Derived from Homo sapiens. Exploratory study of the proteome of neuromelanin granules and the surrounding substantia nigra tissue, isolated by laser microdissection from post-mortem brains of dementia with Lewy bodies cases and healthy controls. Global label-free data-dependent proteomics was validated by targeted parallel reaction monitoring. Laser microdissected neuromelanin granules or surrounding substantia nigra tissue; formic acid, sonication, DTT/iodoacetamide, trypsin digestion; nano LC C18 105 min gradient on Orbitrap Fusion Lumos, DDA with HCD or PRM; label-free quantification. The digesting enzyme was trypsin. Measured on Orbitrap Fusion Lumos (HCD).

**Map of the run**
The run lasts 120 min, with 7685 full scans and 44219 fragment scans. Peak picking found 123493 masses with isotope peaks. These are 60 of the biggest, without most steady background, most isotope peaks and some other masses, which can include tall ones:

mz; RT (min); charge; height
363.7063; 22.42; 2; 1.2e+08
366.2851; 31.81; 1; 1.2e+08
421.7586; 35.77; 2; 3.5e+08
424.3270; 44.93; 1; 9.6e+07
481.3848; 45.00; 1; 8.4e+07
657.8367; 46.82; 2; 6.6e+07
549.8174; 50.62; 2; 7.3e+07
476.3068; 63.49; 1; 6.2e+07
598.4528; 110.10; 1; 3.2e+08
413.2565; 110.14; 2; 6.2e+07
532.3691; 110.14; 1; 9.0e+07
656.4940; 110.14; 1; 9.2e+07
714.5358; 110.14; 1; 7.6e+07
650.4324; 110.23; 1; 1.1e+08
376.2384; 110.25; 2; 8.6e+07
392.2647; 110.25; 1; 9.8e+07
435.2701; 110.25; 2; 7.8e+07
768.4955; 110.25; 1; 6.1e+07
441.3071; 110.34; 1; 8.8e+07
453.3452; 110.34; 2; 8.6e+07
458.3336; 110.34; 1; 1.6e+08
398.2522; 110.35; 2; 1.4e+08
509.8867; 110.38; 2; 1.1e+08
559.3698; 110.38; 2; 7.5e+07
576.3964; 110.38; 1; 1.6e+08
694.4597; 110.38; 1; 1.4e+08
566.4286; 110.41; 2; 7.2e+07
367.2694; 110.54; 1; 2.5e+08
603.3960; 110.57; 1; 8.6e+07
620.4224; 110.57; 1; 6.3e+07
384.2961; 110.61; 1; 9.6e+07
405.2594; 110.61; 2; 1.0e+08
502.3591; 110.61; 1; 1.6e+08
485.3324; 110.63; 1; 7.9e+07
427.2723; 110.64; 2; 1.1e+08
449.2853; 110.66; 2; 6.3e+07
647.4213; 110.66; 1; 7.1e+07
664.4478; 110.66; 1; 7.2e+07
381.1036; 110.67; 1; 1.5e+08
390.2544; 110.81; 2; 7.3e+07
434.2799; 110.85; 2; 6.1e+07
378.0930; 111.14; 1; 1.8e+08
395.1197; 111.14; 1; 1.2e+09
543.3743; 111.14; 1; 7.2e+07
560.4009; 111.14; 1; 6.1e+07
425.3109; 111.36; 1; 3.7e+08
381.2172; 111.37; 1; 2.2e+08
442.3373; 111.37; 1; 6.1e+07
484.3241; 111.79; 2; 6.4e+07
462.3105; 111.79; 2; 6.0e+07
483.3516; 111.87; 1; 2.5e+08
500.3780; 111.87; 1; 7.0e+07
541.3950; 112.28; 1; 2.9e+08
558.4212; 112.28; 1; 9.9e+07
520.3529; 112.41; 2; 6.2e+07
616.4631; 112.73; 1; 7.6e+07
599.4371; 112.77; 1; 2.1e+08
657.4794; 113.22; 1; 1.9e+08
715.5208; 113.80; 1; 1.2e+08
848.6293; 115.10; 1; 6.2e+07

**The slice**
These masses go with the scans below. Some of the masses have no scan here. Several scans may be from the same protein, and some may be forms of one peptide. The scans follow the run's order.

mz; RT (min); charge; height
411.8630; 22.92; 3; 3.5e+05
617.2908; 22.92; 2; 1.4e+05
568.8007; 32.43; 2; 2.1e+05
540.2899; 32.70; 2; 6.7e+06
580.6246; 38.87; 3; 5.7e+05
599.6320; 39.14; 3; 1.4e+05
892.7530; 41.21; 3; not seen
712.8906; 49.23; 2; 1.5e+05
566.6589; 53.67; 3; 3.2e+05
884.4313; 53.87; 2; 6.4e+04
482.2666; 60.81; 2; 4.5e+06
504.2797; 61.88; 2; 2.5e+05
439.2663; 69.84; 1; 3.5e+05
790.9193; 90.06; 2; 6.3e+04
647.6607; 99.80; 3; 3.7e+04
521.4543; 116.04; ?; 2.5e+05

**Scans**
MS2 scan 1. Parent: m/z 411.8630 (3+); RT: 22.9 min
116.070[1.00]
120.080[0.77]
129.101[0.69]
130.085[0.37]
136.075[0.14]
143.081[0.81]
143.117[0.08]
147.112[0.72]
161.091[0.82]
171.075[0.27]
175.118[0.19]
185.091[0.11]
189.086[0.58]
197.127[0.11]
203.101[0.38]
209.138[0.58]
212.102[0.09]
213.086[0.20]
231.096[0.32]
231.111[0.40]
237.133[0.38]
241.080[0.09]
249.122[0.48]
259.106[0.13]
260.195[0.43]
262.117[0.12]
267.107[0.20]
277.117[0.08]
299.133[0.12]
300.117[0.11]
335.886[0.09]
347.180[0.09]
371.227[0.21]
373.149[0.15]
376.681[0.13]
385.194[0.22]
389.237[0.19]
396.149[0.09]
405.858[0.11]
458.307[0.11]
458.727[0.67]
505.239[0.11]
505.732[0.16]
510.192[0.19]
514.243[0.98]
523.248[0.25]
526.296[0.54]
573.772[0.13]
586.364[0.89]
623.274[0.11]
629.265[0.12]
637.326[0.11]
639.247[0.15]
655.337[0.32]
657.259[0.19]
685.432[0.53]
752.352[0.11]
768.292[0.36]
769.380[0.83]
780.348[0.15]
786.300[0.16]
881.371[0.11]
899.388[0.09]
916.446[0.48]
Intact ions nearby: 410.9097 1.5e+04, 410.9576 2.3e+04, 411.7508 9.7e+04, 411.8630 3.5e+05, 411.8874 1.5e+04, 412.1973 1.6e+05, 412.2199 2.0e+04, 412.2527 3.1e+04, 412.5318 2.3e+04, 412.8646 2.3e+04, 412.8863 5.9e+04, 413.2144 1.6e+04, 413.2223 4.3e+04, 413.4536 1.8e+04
Sequence: STEFNEHELK
Confidence: confident, 99%
Alternative assignments: none
Source protein: Visinin-like protein 1 (VSNL1, P62760)
Ions assigned:
120.08  imm. F
129.10  y1-18
130.09  y1-17
147.11  y1
161.09  a2
171.08  b2-18
189.09  b2
203.10  int. TE-28
213.09  int. TE-18
231.10  int. TE
249.12  int. EF-28
259.11  int. EF-18
260.20  y2
262.12  int. FN
267.11  int. EH
277.12  int. EF
300.12  b3-18
371.23  y3-18
376.68  y6-17(2+)
385.19  y6(2+)
389.24  y3
396.15  int. EHE
405.86  parent-18(3+)
458.73  y7(2+)
510.19  int. NEHE
514.24  y8-18(2+)
523.25  y8(2+)
526.30  y4
573.77  y9(2+)
637.33  y5-18
655.34  y5
752.35  y6-17
769.38  y6
916.45  y7

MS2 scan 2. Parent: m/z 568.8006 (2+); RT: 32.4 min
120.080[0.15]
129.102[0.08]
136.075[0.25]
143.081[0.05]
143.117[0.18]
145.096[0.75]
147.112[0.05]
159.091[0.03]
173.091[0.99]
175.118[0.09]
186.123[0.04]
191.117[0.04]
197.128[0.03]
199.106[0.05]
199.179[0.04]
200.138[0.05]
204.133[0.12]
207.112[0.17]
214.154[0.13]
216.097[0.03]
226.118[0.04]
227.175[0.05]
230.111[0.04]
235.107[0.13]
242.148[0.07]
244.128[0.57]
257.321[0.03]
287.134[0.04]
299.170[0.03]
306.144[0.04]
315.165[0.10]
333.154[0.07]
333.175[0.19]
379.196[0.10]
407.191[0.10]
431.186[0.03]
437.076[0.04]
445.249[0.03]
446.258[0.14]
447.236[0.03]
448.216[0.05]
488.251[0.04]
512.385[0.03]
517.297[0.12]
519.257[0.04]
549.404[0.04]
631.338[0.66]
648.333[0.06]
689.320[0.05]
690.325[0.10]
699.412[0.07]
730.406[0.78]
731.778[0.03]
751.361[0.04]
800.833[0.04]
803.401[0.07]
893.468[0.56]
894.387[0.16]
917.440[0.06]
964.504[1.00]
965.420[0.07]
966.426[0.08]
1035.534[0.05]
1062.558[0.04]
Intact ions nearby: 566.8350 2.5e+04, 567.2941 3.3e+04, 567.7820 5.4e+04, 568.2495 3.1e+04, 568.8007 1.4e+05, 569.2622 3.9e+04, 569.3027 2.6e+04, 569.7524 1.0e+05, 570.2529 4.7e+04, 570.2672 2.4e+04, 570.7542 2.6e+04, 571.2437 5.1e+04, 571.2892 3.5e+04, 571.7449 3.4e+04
Sequence: TAAYVNAIE(+57.02)K
Confidence: likely, 70%
Alternative assignments: none
Source protein: Glutamate dehydrogenase 1, mitochondrial (GLUD1, P00367) (or a close relative), if the peptide is right
Ions assigned:
129.10  y1-18
136.08  imm. Y
143.08  int. AA
145.10  a2
147.11  y1
173.09  b2
207.11  int. AY-28
226.12  b3-18
235.11  int. AY
244.13  b3
299.17  int. NAI
306.14  int. AAY
315.17  y2-18
333.18  y2
379.20  a4
407.19  b4
446.26  y3
447.24  y7(2+)
448.22  int. AYVN
488.25  b5-18
517.30  y4
631.34  y5
730.41  y6
893.47  y7
964.50  y8
1035.53  y9

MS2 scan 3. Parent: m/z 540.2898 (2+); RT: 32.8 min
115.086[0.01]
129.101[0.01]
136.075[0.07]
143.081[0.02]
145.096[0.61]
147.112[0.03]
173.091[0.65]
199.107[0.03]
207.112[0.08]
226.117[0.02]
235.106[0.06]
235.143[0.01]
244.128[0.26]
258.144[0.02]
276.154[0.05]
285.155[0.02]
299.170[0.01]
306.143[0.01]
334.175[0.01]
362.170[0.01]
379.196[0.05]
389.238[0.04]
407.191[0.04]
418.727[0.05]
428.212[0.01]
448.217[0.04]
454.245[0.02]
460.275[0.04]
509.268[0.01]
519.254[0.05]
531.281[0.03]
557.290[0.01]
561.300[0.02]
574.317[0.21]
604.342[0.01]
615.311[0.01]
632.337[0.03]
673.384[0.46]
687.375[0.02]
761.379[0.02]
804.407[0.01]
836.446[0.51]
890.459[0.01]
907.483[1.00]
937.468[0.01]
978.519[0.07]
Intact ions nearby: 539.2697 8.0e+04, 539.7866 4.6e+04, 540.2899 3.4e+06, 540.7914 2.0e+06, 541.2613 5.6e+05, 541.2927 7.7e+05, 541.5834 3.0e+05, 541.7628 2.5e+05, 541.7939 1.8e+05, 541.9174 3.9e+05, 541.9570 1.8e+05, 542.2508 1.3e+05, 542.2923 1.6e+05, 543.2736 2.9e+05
Sequence: TAAYVNAIEK
Confidence: confident, 99%
Alternative assignments: none
Source protein: Glutamate dehydrogenase 1, mitochondrial (GLUD1, P00367) (or a close relative)
Ions assigned:
115.09  int. AA-28
129.10  y1-18
136.08  imm. Y
143.08  int. AA
145.10  a2
147.11  y1
173.09  b2
207.11  int. AY-28
226.12  b3-18
235.11  int. AY
244.13  b3
258.14  y2-18
276.15  y2
285.16  int. VNA
299.17  int. NAI
306.14  int. AAY
334.18  int. AYV
379.20  a4
389.24  y3
407.19  b4
418.73  y7(2+)
428.21  int. NAIE
448.22  int. AYVN
454.25  y8(2+)
460.28  y4
531.28  parent-18(2+)
557.29  y5-17
574.32  y5
673.38  y6
836.45  y7
890.46  y8-17
907.48  y8
978.52  y9

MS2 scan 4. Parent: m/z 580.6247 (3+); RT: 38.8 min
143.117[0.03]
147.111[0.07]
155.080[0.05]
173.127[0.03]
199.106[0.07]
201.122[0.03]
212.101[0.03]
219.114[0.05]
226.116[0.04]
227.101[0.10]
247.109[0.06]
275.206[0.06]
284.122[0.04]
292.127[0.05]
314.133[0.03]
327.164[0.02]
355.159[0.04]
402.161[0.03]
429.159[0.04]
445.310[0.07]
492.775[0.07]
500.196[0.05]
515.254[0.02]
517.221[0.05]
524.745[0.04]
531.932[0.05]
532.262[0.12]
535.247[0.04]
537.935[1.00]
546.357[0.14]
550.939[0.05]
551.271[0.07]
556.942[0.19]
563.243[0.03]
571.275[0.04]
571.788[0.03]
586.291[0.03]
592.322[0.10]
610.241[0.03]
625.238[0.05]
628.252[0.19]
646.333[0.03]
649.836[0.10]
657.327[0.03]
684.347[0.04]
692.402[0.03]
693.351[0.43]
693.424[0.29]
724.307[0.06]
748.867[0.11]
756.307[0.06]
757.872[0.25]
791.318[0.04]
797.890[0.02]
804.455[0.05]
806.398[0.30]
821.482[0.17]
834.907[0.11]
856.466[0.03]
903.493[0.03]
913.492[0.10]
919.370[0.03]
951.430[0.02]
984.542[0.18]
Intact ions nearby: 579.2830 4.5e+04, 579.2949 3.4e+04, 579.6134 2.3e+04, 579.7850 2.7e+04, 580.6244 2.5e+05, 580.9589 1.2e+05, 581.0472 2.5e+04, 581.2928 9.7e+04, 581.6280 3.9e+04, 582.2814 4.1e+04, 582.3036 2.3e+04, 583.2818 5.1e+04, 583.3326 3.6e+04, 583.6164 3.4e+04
Sequence: AGPESDAQYQFTGIKK
Confidence: confident, 99%
Alternative assignments: none
Source protein: ATP synthase F(0) complex subunit k, mitochondrial (ATP5MK, Q96IX5)
Ions assigned:
147.11  y1
155.08  int. GP
199.11  int. PE-28
226.12  b3
227.10  int. PE
275.21  y2
284.12  int. GPE
292.13  int. QY
314.13  int. PES
327.16  a4
355.16  b4
402.16  int. SDAQ
429.16  int. PESD
445.31  y4
492.78  y8(2+)
500.20  int. PESDA
537.94  y14(3+)
546.36  y5
556.94  y15(3+)
592.32  y10(2+)
610.24  b7-18
628.25  b7
649.84  y11(2+)
684.35  y12-18(2+)
693.35  y12(2+)
693.42  y6
748.87  y13-18(2+)
756.31  b8
757.87  y13(2+)
797.89  y14-17(2+)
804.46  y7-17
806.40  y14(2+)
821.48  y7
834.91  y15(2+)
919.37  b9
984.54  y8

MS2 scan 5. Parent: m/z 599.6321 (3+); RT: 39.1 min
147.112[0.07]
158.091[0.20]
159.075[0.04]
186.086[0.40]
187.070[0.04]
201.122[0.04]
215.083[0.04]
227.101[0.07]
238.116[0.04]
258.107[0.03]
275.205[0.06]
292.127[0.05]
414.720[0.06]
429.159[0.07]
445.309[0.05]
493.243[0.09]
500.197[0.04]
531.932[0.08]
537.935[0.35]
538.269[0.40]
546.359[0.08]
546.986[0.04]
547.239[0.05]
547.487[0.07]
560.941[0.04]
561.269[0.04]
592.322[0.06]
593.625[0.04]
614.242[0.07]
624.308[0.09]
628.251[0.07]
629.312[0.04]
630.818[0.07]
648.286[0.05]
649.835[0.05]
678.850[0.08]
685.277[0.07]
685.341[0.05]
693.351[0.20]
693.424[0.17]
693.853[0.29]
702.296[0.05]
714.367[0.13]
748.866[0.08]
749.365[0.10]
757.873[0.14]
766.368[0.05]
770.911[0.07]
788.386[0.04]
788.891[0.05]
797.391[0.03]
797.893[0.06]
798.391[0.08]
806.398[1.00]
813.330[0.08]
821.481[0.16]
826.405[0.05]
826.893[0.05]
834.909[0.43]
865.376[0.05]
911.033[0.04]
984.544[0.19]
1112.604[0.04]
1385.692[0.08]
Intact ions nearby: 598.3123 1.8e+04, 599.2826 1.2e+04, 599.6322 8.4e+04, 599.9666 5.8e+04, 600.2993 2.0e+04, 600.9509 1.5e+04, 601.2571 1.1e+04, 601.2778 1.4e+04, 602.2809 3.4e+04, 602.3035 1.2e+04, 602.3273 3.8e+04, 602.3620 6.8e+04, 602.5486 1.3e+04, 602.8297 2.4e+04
Against scan 4, this peptide measures about 57.02 Da heavier. Recurring here: scan 4's y8, y10(2+), y11(2+), y12(2+), y13(2+), y14(2+), y14(3+) and y15(2+). Shifted by that mass: scan 4's b7 to 685.28, b8 to 813.33.
Sequence: (+57.02)-AGPESDAQYQFTGIKK
Confidence: probable, 85%
Alternative assignments: none
Source protein: ATP synthase F(0) complex subunit k, mitochondrial (ATP5MK, Q96IX5)
Ions assigned:
147.11  y1
158.09  a2
159.08  int. TG
186.09  b2
187.07  int. DA
227.10  int. PE
275.21  y2
292.13  int. QY
429.16  int. PESD
445.31  y4
500.20  int. PESDA
537.94  y14(3+)
538.27  y14(3+) M+1
546.36  y5
592.32  y10(2+)
593.63  parent-18(3+)
614.24  b6
628.25  int. PESDAQ
649.84  y11(2+)
685.28  b7
693.35  y12(2+)
693.42  y6
693.85  y12(2+) M+1
748.87  y13-18(2+)
749.37  y13-17(2+)
757.87  y13(2+)
797.39  y14-18(2+)
797.89  y14-18(2+) M+1
798.39  y14-18(2+) M+2
806.40  y14(2+)
813.33  b8
821.48  y7
834.91  y15(2+)
984.54  y8
1112.60  y9
1385.69  y12

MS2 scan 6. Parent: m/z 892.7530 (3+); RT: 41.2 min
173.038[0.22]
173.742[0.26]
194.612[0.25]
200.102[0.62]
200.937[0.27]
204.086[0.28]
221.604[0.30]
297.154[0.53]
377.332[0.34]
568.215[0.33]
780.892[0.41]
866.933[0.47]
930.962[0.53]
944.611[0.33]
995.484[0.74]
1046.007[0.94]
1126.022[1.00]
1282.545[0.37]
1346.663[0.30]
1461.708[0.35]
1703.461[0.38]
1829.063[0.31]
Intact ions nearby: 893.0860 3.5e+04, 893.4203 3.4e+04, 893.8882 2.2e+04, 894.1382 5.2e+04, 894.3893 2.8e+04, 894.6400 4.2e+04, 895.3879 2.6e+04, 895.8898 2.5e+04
Sequence: EPAQC(+57.02)TEQATVDTNSLQN(+0.98)GDKLQK
Confidence: possible, 60%
Alternative assignments: EPAQC(+57.02)TEQATVDTN(+0.98)SLQNGDKLQK - unlikely, 15%; EPAQC(+57.02)TEQATVDTNSLQ(+0.98)NGDKLQK - unlikely, 5%
Positional isomers that this scan does not fully resolve.
Source protein: Breast carcinoma-amplified sequence 1 (BCAS1, O75363)
Ions assigned (best match):
200.10  int. AQ
297.15  int. PAQ
568.22  b5-18
780.89  y14(2+)
866.93  y16(2+)
930.96  y17(2+)
995.48  y18(2+)
1046.01  y19(2+)
1126.02  y20(2+)
1461.71  y13

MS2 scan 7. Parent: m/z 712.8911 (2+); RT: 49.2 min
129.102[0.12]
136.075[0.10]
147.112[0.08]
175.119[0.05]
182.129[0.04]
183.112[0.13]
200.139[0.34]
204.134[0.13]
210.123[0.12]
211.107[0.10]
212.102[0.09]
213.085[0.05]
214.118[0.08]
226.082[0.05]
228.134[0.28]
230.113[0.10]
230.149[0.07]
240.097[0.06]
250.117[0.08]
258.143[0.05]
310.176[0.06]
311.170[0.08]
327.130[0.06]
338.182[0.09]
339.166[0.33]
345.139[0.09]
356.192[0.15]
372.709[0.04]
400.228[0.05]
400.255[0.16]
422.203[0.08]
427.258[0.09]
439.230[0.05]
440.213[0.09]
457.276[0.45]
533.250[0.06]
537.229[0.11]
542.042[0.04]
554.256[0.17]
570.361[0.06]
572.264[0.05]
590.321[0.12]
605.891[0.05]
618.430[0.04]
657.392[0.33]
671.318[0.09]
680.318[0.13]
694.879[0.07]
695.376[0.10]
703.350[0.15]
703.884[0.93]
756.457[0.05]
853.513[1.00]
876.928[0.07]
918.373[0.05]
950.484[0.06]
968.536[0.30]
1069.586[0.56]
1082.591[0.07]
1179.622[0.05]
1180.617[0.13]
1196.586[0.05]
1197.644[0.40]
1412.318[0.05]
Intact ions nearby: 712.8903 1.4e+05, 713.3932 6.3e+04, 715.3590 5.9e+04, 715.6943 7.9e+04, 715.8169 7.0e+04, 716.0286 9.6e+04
Sequence: QVQTDPVSIGPVGK
Confidence: confident, 99%
Alternative assignments: none
Source protein: Breast carcinoma-amplified sequence 1 (BCAS1, O75363)
Ions assigned:
129.10  y1-18
147.11  y1
200.14  a2
204.13  y2
210.12  b2-18
211.11  b2-17
212.10  int. QT-18
213.09  int. DP
228.13  b2
230.11  int. QT
258.14  int. SIG
311.17  int. GPVG
327.13  int. QTD-18
338.18  b3-18
339.17  b3-17
345.14  int. QTD
356.19  b3
400.26  y4
427.26  y9(2+)
439.23  b4-18
440.21  b4-17
457.28  y5
554.26  b5-18
570.36  y6
572.26  b5
590.32  y12-18(2+)
657.39  y7
703.88  parent-18(2+)
756.46  y8
853.51  y9
950.48  b9-18
968.54  y10
1069.59  y11
1179.62  y12-18
1180.62  y12-17
1197.64  y12

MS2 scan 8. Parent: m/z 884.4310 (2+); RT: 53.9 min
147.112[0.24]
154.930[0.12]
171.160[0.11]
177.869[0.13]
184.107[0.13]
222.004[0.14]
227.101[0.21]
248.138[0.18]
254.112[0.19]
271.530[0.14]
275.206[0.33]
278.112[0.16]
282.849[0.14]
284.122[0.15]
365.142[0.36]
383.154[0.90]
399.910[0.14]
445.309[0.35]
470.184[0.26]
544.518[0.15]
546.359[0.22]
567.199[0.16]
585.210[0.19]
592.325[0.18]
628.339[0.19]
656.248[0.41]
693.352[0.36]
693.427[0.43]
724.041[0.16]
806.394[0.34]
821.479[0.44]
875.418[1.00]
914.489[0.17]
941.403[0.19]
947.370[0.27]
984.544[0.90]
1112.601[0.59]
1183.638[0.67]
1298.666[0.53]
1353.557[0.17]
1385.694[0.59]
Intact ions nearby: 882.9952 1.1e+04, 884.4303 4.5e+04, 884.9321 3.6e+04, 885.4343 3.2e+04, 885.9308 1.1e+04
Relative to scan 4, this peptide measures about 28.00 Da heavier. The peaks in common include that scan's y4, y5, y6, y7, y8, y10(2+), y12(2+) and y14(2+). Shifted by that mass: that scan's b3 to 254.11, b4 to 383.15, b7 to 656.25, b9 to 947.37.
Sequence: (+27.99)-AGPESDAQYQFTGIKK
Confidence: probable, 90%
Alternative assignments: none
Source protein: ATP synthase F(0) complex subunit k, mitochondrial (ATP5MK, Q96IX5)
Ions assigned:
147.11  y1
227.10  int. PE
254.11  b3
275.21  y2
284.12  int. GPE
365.14  b4-18
383.15  b4
445.31  y4
470.18  b5
546.36  y5
567.20  b6-18
585.21  b6
592.33  y10(2+)
656.25  b7
693.35  y12(2+)
693.43  y6
806.39  y14(2+)
821.48  y7
875.42  parent-18(2+)
947.37  b9
984.54  y8
1112.60  y9
1183.64  y10
1298.67  y11
1385.69  y12

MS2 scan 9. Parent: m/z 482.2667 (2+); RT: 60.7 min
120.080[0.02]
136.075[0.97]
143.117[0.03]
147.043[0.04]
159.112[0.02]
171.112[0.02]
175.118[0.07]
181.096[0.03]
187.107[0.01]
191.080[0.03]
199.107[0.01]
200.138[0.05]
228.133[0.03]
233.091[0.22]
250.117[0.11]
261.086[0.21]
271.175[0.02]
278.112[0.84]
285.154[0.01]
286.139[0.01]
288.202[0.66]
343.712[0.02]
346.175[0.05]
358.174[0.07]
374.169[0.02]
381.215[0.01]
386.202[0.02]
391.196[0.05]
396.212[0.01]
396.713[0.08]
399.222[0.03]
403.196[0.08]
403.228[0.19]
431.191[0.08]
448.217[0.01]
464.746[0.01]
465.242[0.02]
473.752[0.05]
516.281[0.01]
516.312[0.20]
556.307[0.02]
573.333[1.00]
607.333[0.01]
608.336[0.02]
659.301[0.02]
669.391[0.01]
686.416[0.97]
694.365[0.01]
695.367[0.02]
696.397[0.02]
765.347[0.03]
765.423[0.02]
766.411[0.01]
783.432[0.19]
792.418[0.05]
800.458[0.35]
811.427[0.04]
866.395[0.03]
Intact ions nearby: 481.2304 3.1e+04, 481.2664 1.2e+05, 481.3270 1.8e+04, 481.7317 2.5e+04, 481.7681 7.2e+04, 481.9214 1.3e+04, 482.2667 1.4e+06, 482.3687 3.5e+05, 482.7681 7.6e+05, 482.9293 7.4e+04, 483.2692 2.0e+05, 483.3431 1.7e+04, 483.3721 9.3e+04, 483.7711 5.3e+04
Sequence: YNLGLDLR
Confidence: confident, 99%
Alternative assignments: none
Source protein: Glutamate dehydrogenase 1, mitochondrial (GLUD1, P00367) (or a close relative)
Ions assigned:
136.08  imm. Y
143.12  int. LG-28
171.11  int. LG
175.12  y1
200.14  int. NL-28
228.13  int. NL
250.12  a2
261.09  b2-17
271.18  y2-17
278.11  b2
285.15  int. NLG
286.14  int. GLD
288.20  y2
343.71  y6(2+)
374.17  b3-17
386.20  y3-17
391.20  b3
399.22  int. LGLD
403.23  y3
431.19  b4-17
448.22  b4
473.75  parent-17(2+)
516.31  y4
556.31  y5-17
573.33  y5
659.30  b6-17
669.39  y6-17
686.42  y6
783.43  y7-17
800.46  y7

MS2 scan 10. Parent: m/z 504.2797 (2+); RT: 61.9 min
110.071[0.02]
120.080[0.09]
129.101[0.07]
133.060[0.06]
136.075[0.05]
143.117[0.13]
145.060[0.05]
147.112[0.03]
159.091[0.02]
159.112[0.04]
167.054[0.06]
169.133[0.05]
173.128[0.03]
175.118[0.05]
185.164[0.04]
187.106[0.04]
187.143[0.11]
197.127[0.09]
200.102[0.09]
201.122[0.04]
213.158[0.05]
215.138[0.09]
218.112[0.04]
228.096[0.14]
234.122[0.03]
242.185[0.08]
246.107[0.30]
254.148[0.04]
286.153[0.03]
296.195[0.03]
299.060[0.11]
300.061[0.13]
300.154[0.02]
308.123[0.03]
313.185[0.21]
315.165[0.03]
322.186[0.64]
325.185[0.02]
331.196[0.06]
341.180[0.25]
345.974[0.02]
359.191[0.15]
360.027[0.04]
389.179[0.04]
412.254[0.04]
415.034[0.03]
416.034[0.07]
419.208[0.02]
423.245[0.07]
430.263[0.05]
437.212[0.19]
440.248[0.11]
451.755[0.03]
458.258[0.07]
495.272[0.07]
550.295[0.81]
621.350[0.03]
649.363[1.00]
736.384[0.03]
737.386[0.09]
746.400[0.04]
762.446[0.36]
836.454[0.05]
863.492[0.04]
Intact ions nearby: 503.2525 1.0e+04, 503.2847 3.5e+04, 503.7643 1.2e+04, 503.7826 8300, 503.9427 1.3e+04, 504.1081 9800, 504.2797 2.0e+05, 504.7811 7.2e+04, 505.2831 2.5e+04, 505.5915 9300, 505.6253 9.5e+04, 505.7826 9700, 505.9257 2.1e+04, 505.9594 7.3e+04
Sequence: SGTLVIDFR
Confidence: confident, 99%
Alternative assignments: none
Source protein: Neurofascin (NFASC, O94856)
Ions assigned:
120.08  imm. F
145.06  b2
175.12  y1
185.16  int. LV-28
187.14  int. TL-28
197.13  int. TL-18
213.16  int. LV
215.14  int. TL
218.11  a3
228.10  b3-18
246.11  b3
322.19  y2
325.19  y5(2+)
331.20  a4
341.18  b4-18
359.19  b4
423.25  y7-18(2+)
430.26  a5
437.21  y3
440.25  b5-18
451.76  y8-18(2+)
458.26  b5
495.27  parent-18(2+)
550.30  y4
649.36  y5
762.45  y6
863.49  y7

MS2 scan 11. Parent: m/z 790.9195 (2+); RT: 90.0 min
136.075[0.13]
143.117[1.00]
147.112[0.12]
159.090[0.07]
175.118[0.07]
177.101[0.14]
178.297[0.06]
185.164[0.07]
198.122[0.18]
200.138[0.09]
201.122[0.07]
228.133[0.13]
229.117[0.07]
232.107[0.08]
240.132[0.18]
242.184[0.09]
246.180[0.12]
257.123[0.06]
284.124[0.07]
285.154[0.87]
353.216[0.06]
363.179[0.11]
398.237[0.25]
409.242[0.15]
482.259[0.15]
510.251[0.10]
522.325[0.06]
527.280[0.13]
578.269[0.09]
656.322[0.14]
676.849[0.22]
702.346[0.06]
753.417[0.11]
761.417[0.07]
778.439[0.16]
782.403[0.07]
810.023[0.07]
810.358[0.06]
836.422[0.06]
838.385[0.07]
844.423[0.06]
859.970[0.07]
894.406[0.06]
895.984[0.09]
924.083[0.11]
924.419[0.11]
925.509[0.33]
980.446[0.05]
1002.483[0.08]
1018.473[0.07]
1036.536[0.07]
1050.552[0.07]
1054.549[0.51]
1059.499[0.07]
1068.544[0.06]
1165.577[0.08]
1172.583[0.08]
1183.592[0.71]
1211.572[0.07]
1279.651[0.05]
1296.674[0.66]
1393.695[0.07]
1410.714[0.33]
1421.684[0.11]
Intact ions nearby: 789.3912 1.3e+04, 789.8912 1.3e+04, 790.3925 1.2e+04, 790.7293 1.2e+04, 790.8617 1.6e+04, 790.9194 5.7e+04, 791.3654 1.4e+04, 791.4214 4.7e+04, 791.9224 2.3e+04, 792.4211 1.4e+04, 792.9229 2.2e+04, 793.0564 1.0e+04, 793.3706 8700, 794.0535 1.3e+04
Sequence: (+57.02)-LNLEEFQQLYVK
Confidence: probable, 85%
Alternative assignments: none
Source protein: Visinin-like protein 1 (VSNL1, P62760)
Ions assigned:
136.08  imm. Y
143.12  a1
147.11  y1
200.14  int. NL-28
228.13  int. NL
246.18  y2
257.12  int. QQ
285.15  b2
398.24  b3
409.24  y3
510.25  b4-17
522.33  y4
527.28  b4
656.32  b5
761.42  y6-17
778.44  y6
782.40  parent-17(2+)
925.51  y7
1036.54  y8-18
1054.55  y8
1059.50  b8
1165.58  y9-18
1172.58  b9
1183.59  y9
1279.65  y10-17
1296.67  y10
1393.70  y11-17
1410.71  y11

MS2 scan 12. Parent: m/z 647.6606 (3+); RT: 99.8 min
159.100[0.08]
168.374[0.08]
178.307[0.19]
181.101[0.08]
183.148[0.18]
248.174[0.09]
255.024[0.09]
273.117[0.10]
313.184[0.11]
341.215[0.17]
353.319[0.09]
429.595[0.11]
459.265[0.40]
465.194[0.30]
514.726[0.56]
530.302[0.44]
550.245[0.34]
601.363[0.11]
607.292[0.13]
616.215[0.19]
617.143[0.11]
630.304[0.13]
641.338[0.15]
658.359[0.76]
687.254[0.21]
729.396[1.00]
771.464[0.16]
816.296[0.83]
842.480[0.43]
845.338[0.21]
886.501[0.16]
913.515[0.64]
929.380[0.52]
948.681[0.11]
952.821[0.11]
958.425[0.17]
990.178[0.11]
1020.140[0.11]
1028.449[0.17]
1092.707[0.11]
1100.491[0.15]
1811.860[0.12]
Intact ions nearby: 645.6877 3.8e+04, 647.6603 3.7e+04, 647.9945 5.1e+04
Sequence: (+57.02)-NEEDAAELVALAQAVNAR
Confidence: unlikely, 20%
Alternative assignments: NE(+57.02)EDAAELVALAQAVNAR - unlikely, 15%; NEE(+57.02)DAAELVALAQAVNAR - unlikely, 10%; NEED(+57.02)AAELVALAQAVNAR - unlikely, 10%
Positional isomers that this scan does not fully resolve.
Source protein: Ubiquitin-like modifier-activating enzyme 1 (UBA1, P22314), if the peptide is right
Ions assigned (best match):
273.12  a2
313.18  int. LAQ
459.27  y4
530.30  y5
616.22  b5
641.34  y6-17
658.36  y6
687.25  b6
729.40  y7
816.30  b7
842.48  y8
913.52  y9
929.38  b8
1028.45  b9

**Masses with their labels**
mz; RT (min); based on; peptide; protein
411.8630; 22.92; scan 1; STEFNEHELK; VSNL1
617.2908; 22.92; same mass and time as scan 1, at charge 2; STEFNEHELK; VSNL1
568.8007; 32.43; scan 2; TAAYVNAIE(+57.02)K (uncertain); GLUD1 (or a close relative), if the peptide is right
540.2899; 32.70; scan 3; TAAYVNAIEK; GLUD1 (or a close relative)
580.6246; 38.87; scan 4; AGPESDAQYQFTGIKK; ATP5MK
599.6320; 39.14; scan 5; (+57.02)-AGPESDAQYQFTGIKK; ATP5MK
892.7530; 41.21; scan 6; EPAQC(+57.02)TEQATVDTNSLQN(+0.98)GDKLQK (site uncertain); BCAS1
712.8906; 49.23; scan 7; QVQTDPVSIGPVGK; BCAS1
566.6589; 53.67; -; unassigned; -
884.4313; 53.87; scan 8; (+27.99)-AGPESDAQYQFTGIKK; ATP5MK
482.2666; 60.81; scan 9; YNLGLDLR; GLUD1 (or a close relative)
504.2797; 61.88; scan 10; SGTLVIDFR; NFASC
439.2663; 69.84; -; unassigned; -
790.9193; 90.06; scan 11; (+57.02)-LNLEEFQQLYVK; VSNL1
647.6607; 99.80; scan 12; (+57.02)-NEEDAAELVALAQAVNAR (only a guess); UBA1, if the peptide is right
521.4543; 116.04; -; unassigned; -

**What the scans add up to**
- Scans 1 and 11: 2 peptides of Visinin-like protein 1 (VSNL1, P62760). These scans cover residues 19-28 and 43-54 of its 191 residues.
- Scans 3 and 9: 2 peptides of Glutamate dehydrogenase 1, mitochondrial (GLUD1, P00367). These scans cover residues 528-545 of its 558 residues. Each could also come from a close relative. Scan 2 may belong here too.
- Scans 6 and 7: 2 peptides of Breast carcinoma-amplified sequence 1 (BCAS1, O75363). These scans cover residues 521-544 and 569-582 of its 584 residues.